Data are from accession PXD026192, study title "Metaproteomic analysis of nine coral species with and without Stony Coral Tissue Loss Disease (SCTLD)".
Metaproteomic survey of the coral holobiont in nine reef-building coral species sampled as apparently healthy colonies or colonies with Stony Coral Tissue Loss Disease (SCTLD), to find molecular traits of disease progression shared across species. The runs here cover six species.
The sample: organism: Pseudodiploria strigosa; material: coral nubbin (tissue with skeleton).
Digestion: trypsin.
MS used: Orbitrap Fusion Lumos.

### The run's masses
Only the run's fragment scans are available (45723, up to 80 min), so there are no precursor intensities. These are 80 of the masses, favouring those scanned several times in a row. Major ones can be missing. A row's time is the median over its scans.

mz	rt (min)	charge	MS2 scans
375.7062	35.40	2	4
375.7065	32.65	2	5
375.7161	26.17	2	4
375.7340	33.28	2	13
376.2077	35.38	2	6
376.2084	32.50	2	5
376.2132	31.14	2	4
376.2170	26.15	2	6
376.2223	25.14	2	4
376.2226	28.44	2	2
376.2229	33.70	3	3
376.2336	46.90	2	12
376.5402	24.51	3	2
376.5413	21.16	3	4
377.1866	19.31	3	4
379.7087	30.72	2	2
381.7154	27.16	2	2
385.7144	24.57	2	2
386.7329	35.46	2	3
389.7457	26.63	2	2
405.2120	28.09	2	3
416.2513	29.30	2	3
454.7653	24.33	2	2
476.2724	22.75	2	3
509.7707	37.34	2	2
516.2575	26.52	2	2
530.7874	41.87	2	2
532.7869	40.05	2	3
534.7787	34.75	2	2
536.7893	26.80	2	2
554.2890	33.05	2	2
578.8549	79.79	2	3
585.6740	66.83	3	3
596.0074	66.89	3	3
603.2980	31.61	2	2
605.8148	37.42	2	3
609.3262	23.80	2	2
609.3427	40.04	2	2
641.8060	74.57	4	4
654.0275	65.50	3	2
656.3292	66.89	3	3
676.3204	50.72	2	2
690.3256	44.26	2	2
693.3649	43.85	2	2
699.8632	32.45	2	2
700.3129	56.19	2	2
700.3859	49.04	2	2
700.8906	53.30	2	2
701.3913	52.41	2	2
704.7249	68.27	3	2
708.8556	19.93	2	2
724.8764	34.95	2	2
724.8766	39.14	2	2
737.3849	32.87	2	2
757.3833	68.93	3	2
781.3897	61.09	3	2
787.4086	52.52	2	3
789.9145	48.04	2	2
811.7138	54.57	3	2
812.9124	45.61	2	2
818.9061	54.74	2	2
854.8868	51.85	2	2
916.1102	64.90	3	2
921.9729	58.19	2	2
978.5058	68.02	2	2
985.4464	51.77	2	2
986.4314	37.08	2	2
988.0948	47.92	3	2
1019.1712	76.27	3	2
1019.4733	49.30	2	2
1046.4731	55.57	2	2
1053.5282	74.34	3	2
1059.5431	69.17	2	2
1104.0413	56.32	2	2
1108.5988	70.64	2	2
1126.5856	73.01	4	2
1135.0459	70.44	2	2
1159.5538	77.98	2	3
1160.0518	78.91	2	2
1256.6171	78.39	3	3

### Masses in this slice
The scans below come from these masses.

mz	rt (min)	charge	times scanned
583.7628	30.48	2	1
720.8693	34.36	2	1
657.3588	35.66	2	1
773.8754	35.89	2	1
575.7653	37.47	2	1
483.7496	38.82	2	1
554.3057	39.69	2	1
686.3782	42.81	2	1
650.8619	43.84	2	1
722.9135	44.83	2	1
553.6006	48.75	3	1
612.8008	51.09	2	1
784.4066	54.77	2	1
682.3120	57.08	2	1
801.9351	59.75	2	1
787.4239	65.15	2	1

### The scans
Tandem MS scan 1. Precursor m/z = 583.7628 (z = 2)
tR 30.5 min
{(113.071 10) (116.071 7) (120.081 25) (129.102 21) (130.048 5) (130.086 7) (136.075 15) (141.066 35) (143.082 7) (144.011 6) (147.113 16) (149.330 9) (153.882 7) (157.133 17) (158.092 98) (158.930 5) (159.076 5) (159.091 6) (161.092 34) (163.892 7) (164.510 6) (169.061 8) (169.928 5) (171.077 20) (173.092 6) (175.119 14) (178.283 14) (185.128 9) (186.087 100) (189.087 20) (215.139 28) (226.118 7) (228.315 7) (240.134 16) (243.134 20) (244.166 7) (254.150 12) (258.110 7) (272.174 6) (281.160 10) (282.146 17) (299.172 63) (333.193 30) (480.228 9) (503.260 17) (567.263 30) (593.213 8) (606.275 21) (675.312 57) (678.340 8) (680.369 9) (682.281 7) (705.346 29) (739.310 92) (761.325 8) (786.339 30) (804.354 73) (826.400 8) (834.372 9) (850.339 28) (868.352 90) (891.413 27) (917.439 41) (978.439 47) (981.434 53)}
Peptide: NALEGDSM(+15.99)WK (0.99)
Peak labels:
m/z 129.102: y1-H2O
m/z 130.086: y1-NH3
m/z 147.113: y1
m/z 157.133: AL-CO internal
m/z 158.092: a2
m/z 159.091: immonium W
m/z 169.061: b2-NH3
m/z 185.128: AL internal
m/z 186.087: b2
m/z 215.139: LE-CO internal
m/z 243.134: LE internal
m/z 281.160: b3-H2O
m/z 282.146: b3-NH3
m/z 299.172: b3
m/z 333.193: y2
m/z 480.228: y3
m/z 503.260: y4-CH4SO
m/z 567.263: y4
m/z 675.312: y6-CH4SO
m/z 682.281: y5
m/z 739.310: y6
m/z 804.354: y7-CH4SO
m/z 850.339: y7-H2O
m/z 868.352: y7
m/z 917.439: y8-CH4SO
m/z 981.434: y8

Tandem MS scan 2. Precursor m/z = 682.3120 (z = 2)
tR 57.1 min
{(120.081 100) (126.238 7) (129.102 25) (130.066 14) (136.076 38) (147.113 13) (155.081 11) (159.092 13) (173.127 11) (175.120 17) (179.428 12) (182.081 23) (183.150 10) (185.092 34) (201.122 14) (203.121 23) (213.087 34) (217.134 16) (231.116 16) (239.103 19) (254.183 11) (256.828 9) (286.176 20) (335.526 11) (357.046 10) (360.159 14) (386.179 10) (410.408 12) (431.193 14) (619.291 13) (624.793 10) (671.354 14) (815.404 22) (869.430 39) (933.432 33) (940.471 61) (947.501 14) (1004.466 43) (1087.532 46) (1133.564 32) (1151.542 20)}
Peptide: DPFAM(+15.99)RPFFGY (0.98)
Peak labels:
m/z 120.081: immonium F
m/z 136.076: immonium Y
m/z 182.081: y1
m/z 185.092: a2
m/z 213.087: b2
m/z 239.103: y2
m/z 360.159: b3
m/z 431.193: b4
m/z 624.793: y10(2+)
m/z 869.430: y7-CH4SO
m/z 933.432: y7
m/z 940.471: y8-CH4SO
m/z 1004.466: y8
m/z 1087.532: y9-CH4SO
m/z 1151.542: y9

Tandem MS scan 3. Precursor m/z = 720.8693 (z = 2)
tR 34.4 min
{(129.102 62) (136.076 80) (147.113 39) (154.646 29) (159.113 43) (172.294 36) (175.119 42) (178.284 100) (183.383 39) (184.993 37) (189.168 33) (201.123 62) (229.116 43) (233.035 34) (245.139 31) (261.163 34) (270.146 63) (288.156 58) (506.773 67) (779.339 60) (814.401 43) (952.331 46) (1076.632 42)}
Peptide: unassigned

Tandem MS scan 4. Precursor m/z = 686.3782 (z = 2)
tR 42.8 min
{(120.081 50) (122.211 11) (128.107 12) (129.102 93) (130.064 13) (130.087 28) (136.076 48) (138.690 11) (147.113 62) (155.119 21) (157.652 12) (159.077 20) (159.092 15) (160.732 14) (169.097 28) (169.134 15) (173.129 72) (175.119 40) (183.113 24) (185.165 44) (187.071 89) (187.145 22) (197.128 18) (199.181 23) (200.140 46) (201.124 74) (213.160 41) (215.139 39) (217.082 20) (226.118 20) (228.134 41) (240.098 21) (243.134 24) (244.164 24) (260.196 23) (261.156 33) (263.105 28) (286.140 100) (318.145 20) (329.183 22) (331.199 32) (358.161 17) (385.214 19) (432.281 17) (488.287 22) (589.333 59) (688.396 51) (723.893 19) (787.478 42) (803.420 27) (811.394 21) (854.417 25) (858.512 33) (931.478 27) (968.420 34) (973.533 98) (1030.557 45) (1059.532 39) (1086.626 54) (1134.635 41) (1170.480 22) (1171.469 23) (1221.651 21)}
Peptide: GEVLDAVVTQVNK (0.99)
Peak labels:
m/z 129.102: y1-H2O
m/z 130.087: y1-NH3
m/z 147.113: y1
m/z 159.077: a2
m/z 187.071: b2
m/z 261.156: y2
m/z 286.140: b3
m/z 329.183: VTQ internal
m/z 488.287: y4
m/z 589.333: y5
m/z 688.396: y6
m/z 787.478: y7
m/z 858.512: y8
m/z 973.533: y9
m/z 1086.626: y10

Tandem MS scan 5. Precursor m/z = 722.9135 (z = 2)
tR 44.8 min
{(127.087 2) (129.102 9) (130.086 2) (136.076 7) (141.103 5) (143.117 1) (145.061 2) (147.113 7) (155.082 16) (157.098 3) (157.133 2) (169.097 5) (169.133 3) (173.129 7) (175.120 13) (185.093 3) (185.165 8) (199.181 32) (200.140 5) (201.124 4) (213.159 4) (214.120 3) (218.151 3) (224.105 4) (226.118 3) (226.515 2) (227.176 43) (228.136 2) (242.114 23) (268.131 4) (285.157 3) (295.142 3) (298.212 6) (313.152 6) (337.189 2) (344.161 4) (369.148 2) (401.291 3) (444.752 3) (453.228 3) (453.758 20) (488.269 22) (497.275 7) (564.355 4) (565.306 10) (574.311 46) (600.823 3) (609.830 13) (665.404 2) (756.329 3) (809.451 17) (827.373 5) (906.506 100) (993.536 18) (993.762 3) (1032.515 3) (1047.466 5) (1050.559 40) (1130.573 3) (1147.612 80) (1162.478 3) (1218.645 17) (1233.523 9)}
Peptide: LLAPGSPSGTYLIR (0.99)
Peak labels:
m/z 127.087: PG-CO internal
m/z 136.076: immonium Y
m/z 141.103: AP-CO internal
m/z 145.061: GS internal
m/z 155.082: PG internal
m/z 157.098: SP-CO internal
m/z 169.097: AP internal
m/z 175.120: y1
m/z 185.093: SP internal
m/z 199.181: a2
m/z 224.105: PGS-H2O internal
m/z 226.118: APG internal
m/z 227.176: b2
m/z 242.114: PGS internal
m/z 298.212: b3
m/z 313.152: APGS internal
m/z 401.291: y3
m/z 444.752: y8-H2O(2+)
m/z 453.758: y8(2+)
m/z 488.269: y9-H2O(2+)
m/z 497.275: y9(2+)
m/z 564.355: y4
m/z 565.306: y11-H2O(2+)
m/z 574.311: y11(2+)
m/z 600.823: y12-H2O(2+)
m/z 609.830: y12(2+)
m/z 665.404: y5
m/z 809.451: y7
m/z 906.506: y8
m/z 993.536: y9
m/z 1050.559: y10
m/z 1130.573: y11-NH3
m/z 1147.612: y11
m/z 1218.645: y12

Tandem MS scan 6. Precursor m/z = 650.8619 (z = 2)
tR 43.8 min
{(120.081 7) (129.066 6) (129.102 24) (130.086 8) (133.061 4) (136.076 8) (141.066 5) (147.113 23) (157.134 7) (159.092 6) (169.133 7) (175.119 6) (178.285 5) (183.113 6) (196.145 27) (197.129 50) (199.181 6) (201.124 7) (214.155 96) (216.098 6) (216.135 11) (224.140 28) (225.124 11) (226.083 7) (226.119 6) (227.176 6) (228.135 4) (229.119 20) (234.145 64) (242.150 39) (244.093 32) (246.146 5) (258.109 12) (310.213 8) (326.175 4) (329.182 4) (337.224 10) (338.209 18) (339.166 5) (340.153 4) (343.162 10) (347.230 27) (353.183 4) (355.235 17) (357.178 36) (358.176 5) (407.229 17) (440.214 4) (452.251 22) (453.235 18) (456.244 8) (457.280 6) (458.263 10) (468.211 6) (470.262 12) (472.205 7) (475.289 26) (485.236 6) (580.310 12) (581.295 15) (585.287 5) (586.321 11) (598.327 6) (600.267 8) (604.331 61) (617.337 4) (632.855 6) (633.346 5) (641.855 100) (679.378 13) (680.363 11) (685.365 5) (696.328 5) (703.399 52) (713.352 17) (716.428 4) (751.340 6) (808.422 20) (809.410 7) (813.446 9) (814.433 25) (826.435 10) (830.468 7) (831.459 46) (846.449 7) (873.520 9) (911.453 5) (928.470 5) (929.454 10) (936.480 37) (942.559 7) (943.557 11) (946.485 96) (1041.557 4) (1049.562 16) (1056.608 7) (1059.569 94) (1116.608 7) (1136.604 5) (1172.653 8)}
Peptide: QLLDQVEQISK (0.99)
Peak labels:
m/z 129.102: y1-H2O
m/z 130.086: y1-NH3
m/z 147.113: y1
m/z 183.113: IS-H2O internal
m/z 199.181: LL-CO internal
m/z 201.124: IS internal
m/z 214.155: a2
m/z 216.098: DQ-CO internal
m/z 216.135: y2-H2O
m/z 224.140: b2-H2O
m/z 225.124: b2-NH3
m/z 227.176: LL internal
m/z 228.135: QV internal
m/z 229.119: LD internal
m/z 234.145: y2
m/z 242.150: b2
m/z 244.093: DQ internal
m/z 258.109: EQ internal
m/z 329.182: QIS internal
m/z 337.224: b3-H2O
m/z 338.209: b3-NH3
m/z 343.162: DQV internal
m/z 347.230: y3
m/z 355.235: b3
m/z 357.178: LDQ internal
m/z 407.229: y7-H2O(2+)
m/z 452.251: b4-H2O
m/z 453.235: b4-NH3
m/z 456.244: LDQV internal
m/z 457.280: y4-H2O
m/z 458.263: y4-NH3
m/z 470.262: b4
m/z 472.205: DQVE internal
m/z 475.289: y4
m/z 485.236: QVEQ internal
m/z 580.310: b5-H2O
m/z 581.295: b5-NH3
m/z 586.321: y5-H2O
m/z 604.331: y5
m/z 641.855: parent-H2O(2+)
m/z 679.378: b6-H2O
m/z 680.363: b6-NH3
m/z 703.399: y6
m/z 808.422: b7-H2O
m/z 809.410: b7-NH3
m/z 813.446: y7-H2O
m/z 814.433: y7-NH3
m/z 826.435: b7
m/z 831.459: y7
m/z 928.470: y8-H2O
m/z 929.454: y8-NH3
m/z 936.480: b8-H2O
m/z 946.485: y8
m/z 1041.557: y9-H2O
m/z 1049.562: b9-H2O
m/z 1059.569: y9
m/z 1136.604: b10-H2O
m/z 1172.653: y10

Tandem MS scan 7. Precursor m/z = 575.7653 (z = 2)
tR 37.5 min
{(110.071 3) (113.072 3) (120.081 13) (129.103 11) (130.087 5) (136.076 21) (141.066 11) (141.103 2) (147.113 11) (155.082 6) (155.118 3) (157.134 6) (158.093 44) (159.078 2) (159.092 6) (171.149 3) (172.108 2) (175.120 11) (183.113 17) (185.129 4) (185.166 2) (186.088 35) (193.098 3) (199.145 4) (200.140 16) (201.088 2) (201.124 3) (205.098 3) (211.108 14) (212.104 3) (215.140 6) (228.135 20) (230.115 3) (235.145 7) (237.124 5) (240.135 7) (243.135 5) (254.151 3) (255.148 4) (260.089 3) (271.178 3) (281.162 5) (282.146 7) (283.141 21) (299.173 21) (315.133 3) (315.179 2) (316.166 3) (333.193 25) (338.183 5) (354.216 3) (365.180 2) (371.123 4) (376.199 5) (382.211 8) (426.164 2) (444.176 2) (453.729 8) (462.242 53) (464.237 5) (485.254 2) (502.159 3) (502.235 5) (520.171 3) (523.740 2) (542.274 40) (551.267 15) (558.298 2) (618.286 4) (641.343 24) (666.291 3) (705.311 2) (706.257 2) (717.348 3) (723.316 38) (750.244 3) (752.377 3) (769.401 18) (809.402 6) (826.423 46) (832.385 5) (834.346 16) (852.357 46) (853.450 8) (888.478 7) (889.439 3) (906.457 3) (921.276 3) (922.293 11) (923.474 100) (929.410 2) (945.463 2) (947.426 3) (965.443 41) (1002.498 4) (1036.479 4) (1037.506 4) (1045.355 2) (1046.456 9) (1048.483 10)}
Compared with scan 1, this peptide measures about 15.99 Da lighter. Shared peaks include that scan's b2, b3, y1 and y2. Shifted by that mass: scan 1's y3 to 464.237, y4 to 551.267, y5 to 666.291, y6 to 723.316, y7 to 852.357.
Peptide: NALEGDSMWK (0.99)
Peak labels:
m/z 129.103: y1-H2O
m/z 130.087: y1-NH3
m/z 147.113: y1
m/z 158.093: a2
m/z 159.092: immonium W
m/z 186.088: b2
m/z 260.089: GDS internal
m/z 271.178: a3
m/z 281.162: b3-H2O
m/z 282.146: b3-NH3
m/z 299.173: b3
m/z 316.166: y2-NH3
m/z 333.193: y2
m/z 464.237: y3
m/z 551.267: y4
m/z 666.291: y5
m/z 705.311: y6-H2O
m/z 723.316: y6
m/z 834.346: y7-H2O
m/z 852.357: y7
m/z 947.426: y8-H2O
m/z 965.443: y8
m/z 1036.479: y9
Probably co-isolated: LNPGQVGFYR, charge 2, m/z 575.81; its peaks: y1 175.120, b2 228.135, y2 338.183, b4 382.211, y3 485.254, y4 542.274, y5 641.343, y6 769.401, y7 826.423, y8 923.474

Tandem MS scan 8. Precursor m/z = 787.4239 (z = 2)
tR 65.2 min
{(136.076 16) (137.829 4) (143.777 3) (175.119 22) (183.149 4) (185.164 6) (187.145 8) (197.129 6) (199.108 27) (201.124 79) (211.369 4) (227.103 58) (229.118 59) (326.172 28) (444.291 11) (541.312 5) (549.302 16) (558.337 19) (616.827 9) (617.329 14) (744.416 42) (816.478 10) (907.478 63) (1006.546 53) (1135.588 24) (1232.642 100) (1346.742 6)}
Peptide: DILPEVYWNGLVR (0.99)
Peak labels:
m/z 136.076: immonium Y
m/z 175.119: y1
m/z 199.108: PE-CO internal
m/z 201.124: a2
m/z 227.103: PE internal
m/z 229.118: b2
m/z 326.172: PEV internal
m/z 444.291: y4
m/z 541.312: y5-NH3
m/z 558.337: y5
m/z 616.827: y10(2+)
m/z 617.329: y10(2+) iso1
m/z 744.416: y6
m/z 907.478: y7
m/z 1006.546: y8
m/z 1135.588: y9
m/z 1232.642: y10

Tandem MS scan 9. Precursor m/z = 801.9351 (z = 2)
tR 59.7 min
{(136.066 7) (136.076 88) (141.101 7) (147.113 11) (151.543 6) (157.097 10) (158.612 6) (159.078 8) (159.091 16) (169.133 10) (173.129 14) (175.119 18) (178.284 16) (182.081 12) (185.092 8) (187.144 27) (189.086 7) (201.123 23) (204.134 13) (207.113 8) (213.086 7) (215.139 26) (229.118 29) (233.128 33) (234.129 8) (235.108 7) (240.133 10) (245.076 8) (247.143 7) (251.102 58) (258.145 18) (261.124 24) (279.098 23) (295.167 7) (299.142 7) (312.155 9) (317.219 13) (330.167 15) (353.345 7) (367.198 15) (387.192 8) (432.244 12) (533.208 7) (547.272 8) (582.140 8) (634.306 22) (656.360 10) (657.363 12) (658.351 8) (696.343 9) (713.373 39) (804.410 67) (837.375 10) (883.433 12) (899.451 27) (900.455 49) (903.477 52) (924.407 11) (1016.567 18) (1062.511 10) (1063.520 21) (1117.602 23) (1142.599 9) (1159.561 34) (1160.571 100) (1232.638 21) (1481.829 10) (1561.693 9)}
Peptide: VGTLDTLVGLSDDLGK (0.99)
Peak labels:
m/z 147.113: y1
m/z 157.097: b2
m/z 204.134: y2
m/z 240.133: b3-H2O
m/z 258.145: b3
m/z 312.155: TLD-H2O internal
m/z 317.219: y3
m/z 330.167: TLD internal
m/z 432.244: y4
m/z 547.272: y5
m/z 634.306: y6
m/z 804.410: y8
m/z 903.477: y9
m/z 1016.567: y10
m/z 1117.602: y11
m/z 1232.638: y12

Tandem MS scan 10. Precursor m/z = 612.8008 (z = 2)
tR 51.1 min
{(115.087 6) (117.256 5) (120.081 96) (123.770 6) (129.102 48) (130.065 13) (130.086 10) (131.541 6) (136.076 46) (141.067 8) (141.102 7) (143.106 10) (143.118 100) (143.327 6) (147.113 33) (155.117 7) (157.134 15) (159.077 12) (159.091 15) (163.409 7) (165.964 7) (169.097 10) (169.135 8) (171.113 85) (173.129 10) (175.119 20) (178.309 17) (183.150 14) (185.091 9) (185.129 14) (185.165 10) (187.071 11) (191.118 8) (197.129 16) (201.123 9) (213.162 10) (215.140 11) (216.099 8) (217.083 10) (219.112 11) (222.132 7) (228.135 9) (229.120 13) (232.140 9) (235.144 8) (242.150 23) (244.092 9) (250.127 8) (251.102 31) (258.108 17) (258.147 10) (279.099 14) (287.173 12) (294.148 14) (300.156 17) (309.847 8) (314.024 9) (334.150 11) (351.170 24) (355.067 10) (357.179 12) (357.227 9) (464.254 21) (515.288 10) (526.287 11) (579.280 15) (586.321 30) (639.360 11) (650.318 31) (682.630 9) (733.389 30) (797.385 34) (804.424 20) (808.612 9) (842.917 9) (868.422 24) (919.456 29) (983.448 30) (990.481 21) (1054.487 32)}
Peptide: GLADAFADLGM(+15.99)K (0.99)
Peak labels:
m/z 120.081: immonium F
m/z 129.102: y1-H2O
m/z 130.086: y1-NH3
m/z 143.118: a2
m/z 147.113: y1
m/z 157.134: LA-CO internal
m/z 159.077: AD-CO internal
m/z 171.113: b2
m/z 185.129: LA internal
m/z 187.071: AD internal
m/z 191.118: AF-CO internal
m/z 201.123: DL-CO internal
m/z 219.112: AF internal
m/z 229.120: DL internal
m/z 242.150: b3
m/z 258.108: ADA internal
m/z 287.173: y3-CH4SO
m/z 294.148: y2
m/z 300.156: LAD internal
m/z 351.170: y3
m/z 357.179: b4
m/z 464.254: y4
m/z 579.280: y5
m/z 586.321: y6-CH4SO
m/z 650.318: y6
m/z 733.389: y7-CH4SO
m/z 797.385: y7
m/z 804.424: y8-CH4SO
m/z 868.422: y8
m/z 919.456: y9-CH4SO
m/z 983.448: y9
m/z 1054.487: y10

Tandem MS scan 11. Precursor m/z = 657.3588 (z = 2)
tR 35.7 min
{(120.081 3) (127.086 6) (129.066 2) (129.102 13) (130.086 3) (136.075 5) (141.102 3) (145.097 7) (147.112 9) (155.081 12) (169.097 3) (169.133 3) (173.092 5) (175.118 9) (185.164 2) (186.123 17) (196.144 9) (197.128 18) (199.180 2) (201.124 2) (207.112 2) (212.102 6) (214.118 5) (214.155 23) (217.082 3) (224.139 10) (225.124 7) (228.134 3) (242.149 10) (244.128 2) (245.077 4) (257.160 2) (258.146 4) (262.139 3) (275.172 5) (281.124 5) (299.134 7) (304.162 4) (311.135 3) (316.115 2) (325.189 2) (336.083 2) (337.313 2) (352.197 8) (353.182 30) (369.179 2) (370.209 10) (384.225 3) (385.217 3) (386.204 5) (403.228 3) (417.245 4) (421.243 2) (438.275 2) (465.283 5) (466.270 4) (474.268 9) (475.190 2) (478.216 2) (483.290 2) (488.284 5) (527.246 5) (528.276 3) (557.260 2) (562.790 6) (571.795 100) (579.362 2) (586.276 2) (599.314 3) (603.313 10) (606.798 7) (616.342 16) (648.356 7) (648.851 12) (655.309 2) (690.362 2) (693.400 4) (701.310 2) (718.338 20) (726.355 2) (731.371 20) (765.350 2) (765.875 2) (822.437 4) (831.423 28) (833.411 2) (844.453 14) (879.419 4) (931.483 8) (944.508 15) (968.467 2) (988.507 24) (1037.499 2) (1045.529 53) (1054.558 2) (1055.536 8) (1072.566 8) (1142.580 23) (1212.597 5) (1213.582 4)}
Peptide: QLQIIDEAQQK (0.99)
Peak labels:
m/z 129.102: y1-H2O
m/z 130.086: y1-NH3
m/z 147.112: y1
m/z 214.155: a2
m/z 224.139: b2-H2O
m/z 225.124: b2-NH3
m/z 242.149: b2
m/z 257.160: y2-H2O
m/z 258.146: y2-NH3
m/z 275.172: y2
m/z 316.115: DEA internal
m/z 352.197: b3-H2O
m/z 353.182: b3-NH3
m/z 370.209: b3
m/z 385.217: y3-H2O
m/z 386.204: y3-NH3
m/z 403.228: y3
m/z 465.283: b4-H2O
m/z 466.270: b4-NH3
m/z 474.268: y4
m/z 483.290: b4
m/z 528.276: y9-NH3(2+)
m/z 603.313: y5
m/z 648.356: parent-H2O(2+)
m/z 648.851: parent-NH3(2+)
m/z 693.400: b6-H2O
m/z 701.310: y6-NH3
m/z 718.338: y6
m/z 822.437: b7-H2O
m/z 831.423: y7
m/z 944.508: y8
m/z 1054.558: y9-H2O
m/z 1055.536: y9-NH3
m/z 1072.566: y9

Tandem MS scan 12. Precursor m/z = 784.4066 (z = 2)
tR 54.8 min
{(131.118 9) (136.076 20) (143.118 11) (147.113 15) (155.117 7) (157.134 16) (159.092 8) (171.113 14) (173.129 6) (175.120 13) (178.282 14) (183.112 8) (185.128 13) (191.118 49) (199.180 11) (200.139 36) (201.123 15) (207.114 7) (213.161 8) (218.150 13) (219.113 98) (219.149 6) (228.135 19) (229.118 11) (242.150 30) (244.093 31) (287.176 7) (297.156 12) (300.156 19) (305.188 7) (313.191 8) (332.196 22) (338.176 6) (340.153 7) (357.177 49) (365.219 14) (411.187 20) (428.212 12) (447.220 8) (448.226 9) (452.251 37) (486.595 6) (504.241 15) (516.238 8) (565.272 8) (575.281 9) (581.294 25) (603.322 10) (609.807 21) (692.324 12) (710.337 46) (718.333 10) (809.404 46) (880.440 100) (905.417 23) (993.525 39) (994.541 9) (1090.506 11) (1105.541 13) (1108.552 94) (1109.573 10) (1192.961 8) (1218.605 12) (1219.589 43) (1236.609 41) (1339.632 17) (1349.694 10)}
Peptide: FAIQDIAVEESFAK (0.99)
Peak labels:
m/z 143.118: AV-CO internal
m/z 147.113: y1
m/z 157.134: AI-CO internal
m/z 171.113: AV internal
m/z 185.128: AI internal
m/z 191.118: a2
m/z 200.139: y2-H2O
m/z 201.123: y2-NH3
m/z 218.150: y2
m/z 219.113: b2
m/z 229.118: DI internal
m/z 242.150: IQ internal
m/z 244.093: QD internal
m/z 300.156: DIA internal
m/z 332.196: b3
m/z 357.177: IQD internal
m/z 365.219: y3
m/z 428.212: AIQD internal
m/z 452.251: y4
m/z 575.281: b5
m/z 581.294: y5
m/z 609.807: y11-H2O(2+)
m/z 692.324: y6-H2O
m/z 710.337: y6
m/z 809.404: y7
m/z 880.440: y8
m/z 993.525: y9
m/z 1108.552: y10
m/z 1218.605: y11-H2O
m/z 1219.589: y11-NH3
m/z 1236.609: y11
m/z 1349.694: y12

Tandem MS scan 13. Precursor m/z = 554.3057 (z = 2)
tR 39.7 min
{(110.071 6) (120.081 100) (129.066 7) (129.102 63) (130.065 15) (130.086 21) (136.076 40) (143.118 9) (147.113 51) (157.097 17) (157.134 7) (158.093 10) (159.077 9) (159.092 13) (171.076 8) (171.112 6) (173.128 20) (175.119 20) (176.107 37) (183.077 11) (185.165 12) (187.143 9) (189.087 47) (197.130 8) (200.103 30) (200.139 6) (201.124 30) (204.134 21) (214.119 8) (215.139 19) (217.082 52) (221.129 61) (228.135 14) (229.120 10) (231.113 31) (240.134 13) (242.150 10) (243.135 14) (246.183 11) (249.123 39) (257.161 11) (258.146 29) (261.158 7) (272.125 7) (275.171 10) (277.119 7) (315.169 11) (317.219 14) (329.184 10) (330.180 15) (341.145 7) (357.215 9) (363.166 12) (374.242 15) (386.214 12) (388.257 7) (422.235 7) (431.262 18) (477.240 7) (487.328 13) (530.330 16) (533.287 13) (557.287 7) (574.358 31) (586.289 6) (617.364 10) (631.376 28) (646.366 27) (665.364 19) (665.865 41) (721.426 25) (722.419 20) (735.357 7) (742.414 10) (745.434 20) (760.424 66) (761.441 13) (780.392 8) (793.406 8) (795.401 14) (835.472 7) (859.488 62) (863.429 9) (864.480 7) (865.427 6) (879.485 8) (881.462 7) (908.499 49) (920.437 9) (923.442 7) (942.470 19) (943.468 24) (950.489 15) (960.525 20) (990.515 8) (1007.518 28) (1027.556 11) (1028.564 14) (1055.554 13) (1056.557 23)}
Peptide: FTVETVNIGK (0.99)
Peak labels:
m/z 120.081: immonium F
m/z 129.102: y1-H2O
m/z 130.086: y1-NH3
m/z 147.113: y1
m/z 204.134: y2
m/z 221.129: a2
m/z 231.113: b2-H2O
m/z 249.123: b2
m/z 315.169: TVN internal
m/z 317.219: y3
m/z 330.180: b3-H2O
m/z 431.262: y4
m/z 477.240: b4
m/z 530.330: y5
m/z 631.376: y6
m/z 742.414: y7-H2O
m/z 760.424: y7
m/z 859.488: y8
m/z 960.525: y9

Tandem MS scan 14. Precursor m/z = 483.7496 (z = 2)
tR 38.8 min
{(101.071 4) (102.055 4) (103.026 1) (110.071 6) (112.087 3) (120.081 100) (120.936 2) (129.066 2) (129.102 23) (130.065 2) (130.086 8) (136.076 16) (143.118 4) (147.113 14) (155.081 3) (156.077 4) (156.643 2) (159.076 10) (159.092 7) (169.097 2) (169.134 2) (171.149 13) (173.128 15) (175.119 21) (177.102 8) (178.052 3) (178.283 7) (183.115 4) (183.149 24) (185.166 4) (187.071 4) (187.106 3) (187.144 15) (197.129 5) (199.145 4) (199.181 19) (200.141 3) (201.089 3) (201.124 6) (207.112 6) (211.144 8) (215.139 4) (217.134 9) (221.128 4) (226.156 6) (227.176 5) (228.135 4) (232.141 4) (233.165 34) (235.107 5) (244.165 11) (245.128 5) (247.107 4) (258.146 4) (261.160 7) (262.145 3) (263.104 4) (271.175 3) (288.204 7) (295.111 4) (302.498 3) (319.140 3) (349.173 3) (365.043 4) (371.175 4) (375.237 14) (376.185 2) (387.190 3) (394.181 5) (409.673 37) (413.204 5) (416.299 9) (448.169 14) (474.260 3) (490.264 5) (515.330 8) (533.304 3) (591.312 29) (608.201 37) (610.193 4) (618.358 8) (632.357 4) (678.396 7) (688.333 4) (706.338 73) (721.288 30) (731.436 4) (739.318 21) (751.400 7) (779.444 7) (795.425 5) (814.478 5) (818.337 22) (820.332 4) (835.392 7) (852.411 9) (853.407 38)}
Peptide: LFDTDSLR (0.99)
Peak labels:
m/z 112.087: immonium R-NH3
m/z 120.081: immonium F
m/z 175.119: y1
m/z 233.165: a2
m/z 261.160: b2
m/z 271.175: y2-NH3
m/z 288.204: y2
m/z 375.237: y3
m/z 376.185: b3
m/z 490.264: y4
m/z 591.312: y5
m/z 688.333: y6-H2O
m/z 706.338: y6
m/z 835.392: y7-H2O
m/z 853.407: y7

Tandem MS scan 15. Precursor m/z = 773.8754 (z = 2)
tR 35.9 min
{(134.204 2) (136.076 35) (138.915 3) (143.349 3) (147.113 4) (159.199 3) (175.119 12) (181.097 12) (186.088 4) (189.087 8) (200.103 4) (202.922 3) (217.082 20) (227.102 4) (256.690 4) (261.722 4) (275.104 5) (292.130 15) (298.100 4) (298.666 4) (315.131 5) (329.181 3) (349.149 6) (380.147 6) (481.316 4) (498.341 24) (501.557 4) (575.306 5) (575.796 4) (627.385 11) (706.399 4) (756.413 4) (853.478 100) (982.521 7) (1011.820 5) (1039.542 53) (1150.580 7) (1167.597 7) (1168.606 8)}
Peptide: SEYQGEPEEPIIR (0.99)
Peak labels:
m/z 136.076: immonium Y
m/z 175.119: y1
m/z 186.088: QG internal
m/z 189.087: a2
m/z 217.082: b2
m/z 227.102: EP internal
m/z 292.130: YQ internal
m/z 315.131: QGE internal
m/z 349.149: YQG internal
m/z 380.147: b3
m/z 481.316: y4-NH3
m/z 498.341: y4
m/z 575.796: y10-NH3(2+)
m/z 627.385: y5
m/z 853.478: y7
m/z 982.521: y8
m/z 1039.542: y9
m/z 1150.580: y10-NH3
m/z 1167.597: y10
m/z 1168.606: y10 iso1

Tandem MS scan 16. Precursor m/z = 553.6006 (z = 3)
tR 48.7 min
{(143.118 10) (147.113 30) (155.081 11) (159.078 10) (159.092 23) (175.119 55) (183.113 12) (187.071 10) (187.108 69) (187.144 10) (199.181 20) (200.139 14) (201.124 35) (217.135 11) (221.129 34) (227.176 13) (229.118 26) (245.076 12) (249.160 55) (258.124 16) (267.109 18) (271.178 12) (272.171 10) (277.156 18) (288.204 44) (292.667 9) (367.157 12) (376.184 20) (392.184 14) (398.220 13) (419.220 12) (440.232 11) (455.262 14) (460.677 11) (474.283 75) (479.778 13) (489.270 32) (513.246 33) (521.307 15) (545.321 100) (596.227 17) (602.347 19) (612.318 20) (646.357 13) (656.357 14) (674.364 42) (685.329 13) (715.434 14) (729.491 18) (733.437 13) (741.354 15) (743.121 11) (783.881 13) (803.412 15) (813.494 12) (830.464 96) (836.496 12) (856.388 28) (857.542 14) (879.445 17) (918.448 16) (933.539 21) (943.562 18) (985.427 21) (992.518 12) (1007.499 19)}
Peptide: FLHDVEDEEAWIR (0.99)
Peak labels:
m/z 159.092: immonium W
m/z 175.119: y1
m/z 271.178: y2-NH3
m/z 288.204: y2
m/z 398.220: b3
m/z 474.283: y3
m/z 513.246: b4
m/z 545.321: y4
m/z 612.318: b5
m/z 656.357: y5-H2O
m/z 674.364: y5
m/z 741.354: b6
m/z 803.412: y6
m/z 856.388: b7
m/z 985.427: b8

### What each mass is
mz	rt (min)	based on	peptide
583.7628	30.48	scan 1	NALEGDSM(+15.99)WK
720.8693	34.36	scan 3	not assigned
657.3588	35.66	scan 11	QLQIIDEAQQK
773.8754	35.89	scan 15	SEYQGEPEEPIIR
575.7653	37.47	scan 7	NALEGDSMWK
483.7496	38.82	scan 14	LFDTDSLR
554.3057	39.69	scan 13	FTVETVNIGK
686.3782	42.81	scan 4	GEVLDAVVTQVNK
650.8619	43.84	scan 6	QLLDQVEQISK
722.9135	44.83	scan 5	LLAPGSPSGTYLIR
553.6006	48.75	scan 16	FLHDVEDEEAWIR
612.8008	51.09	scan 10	GLADAFADLGM(+15.99)K
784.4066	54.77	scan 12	FAIQDIAVEESFAK
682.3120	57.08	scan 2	DPFAM(+15.99)RPFFGY
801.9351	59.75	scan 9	VGTLDTLVGLSDDLGK
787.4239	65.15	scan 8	DILPEVYWNGLVR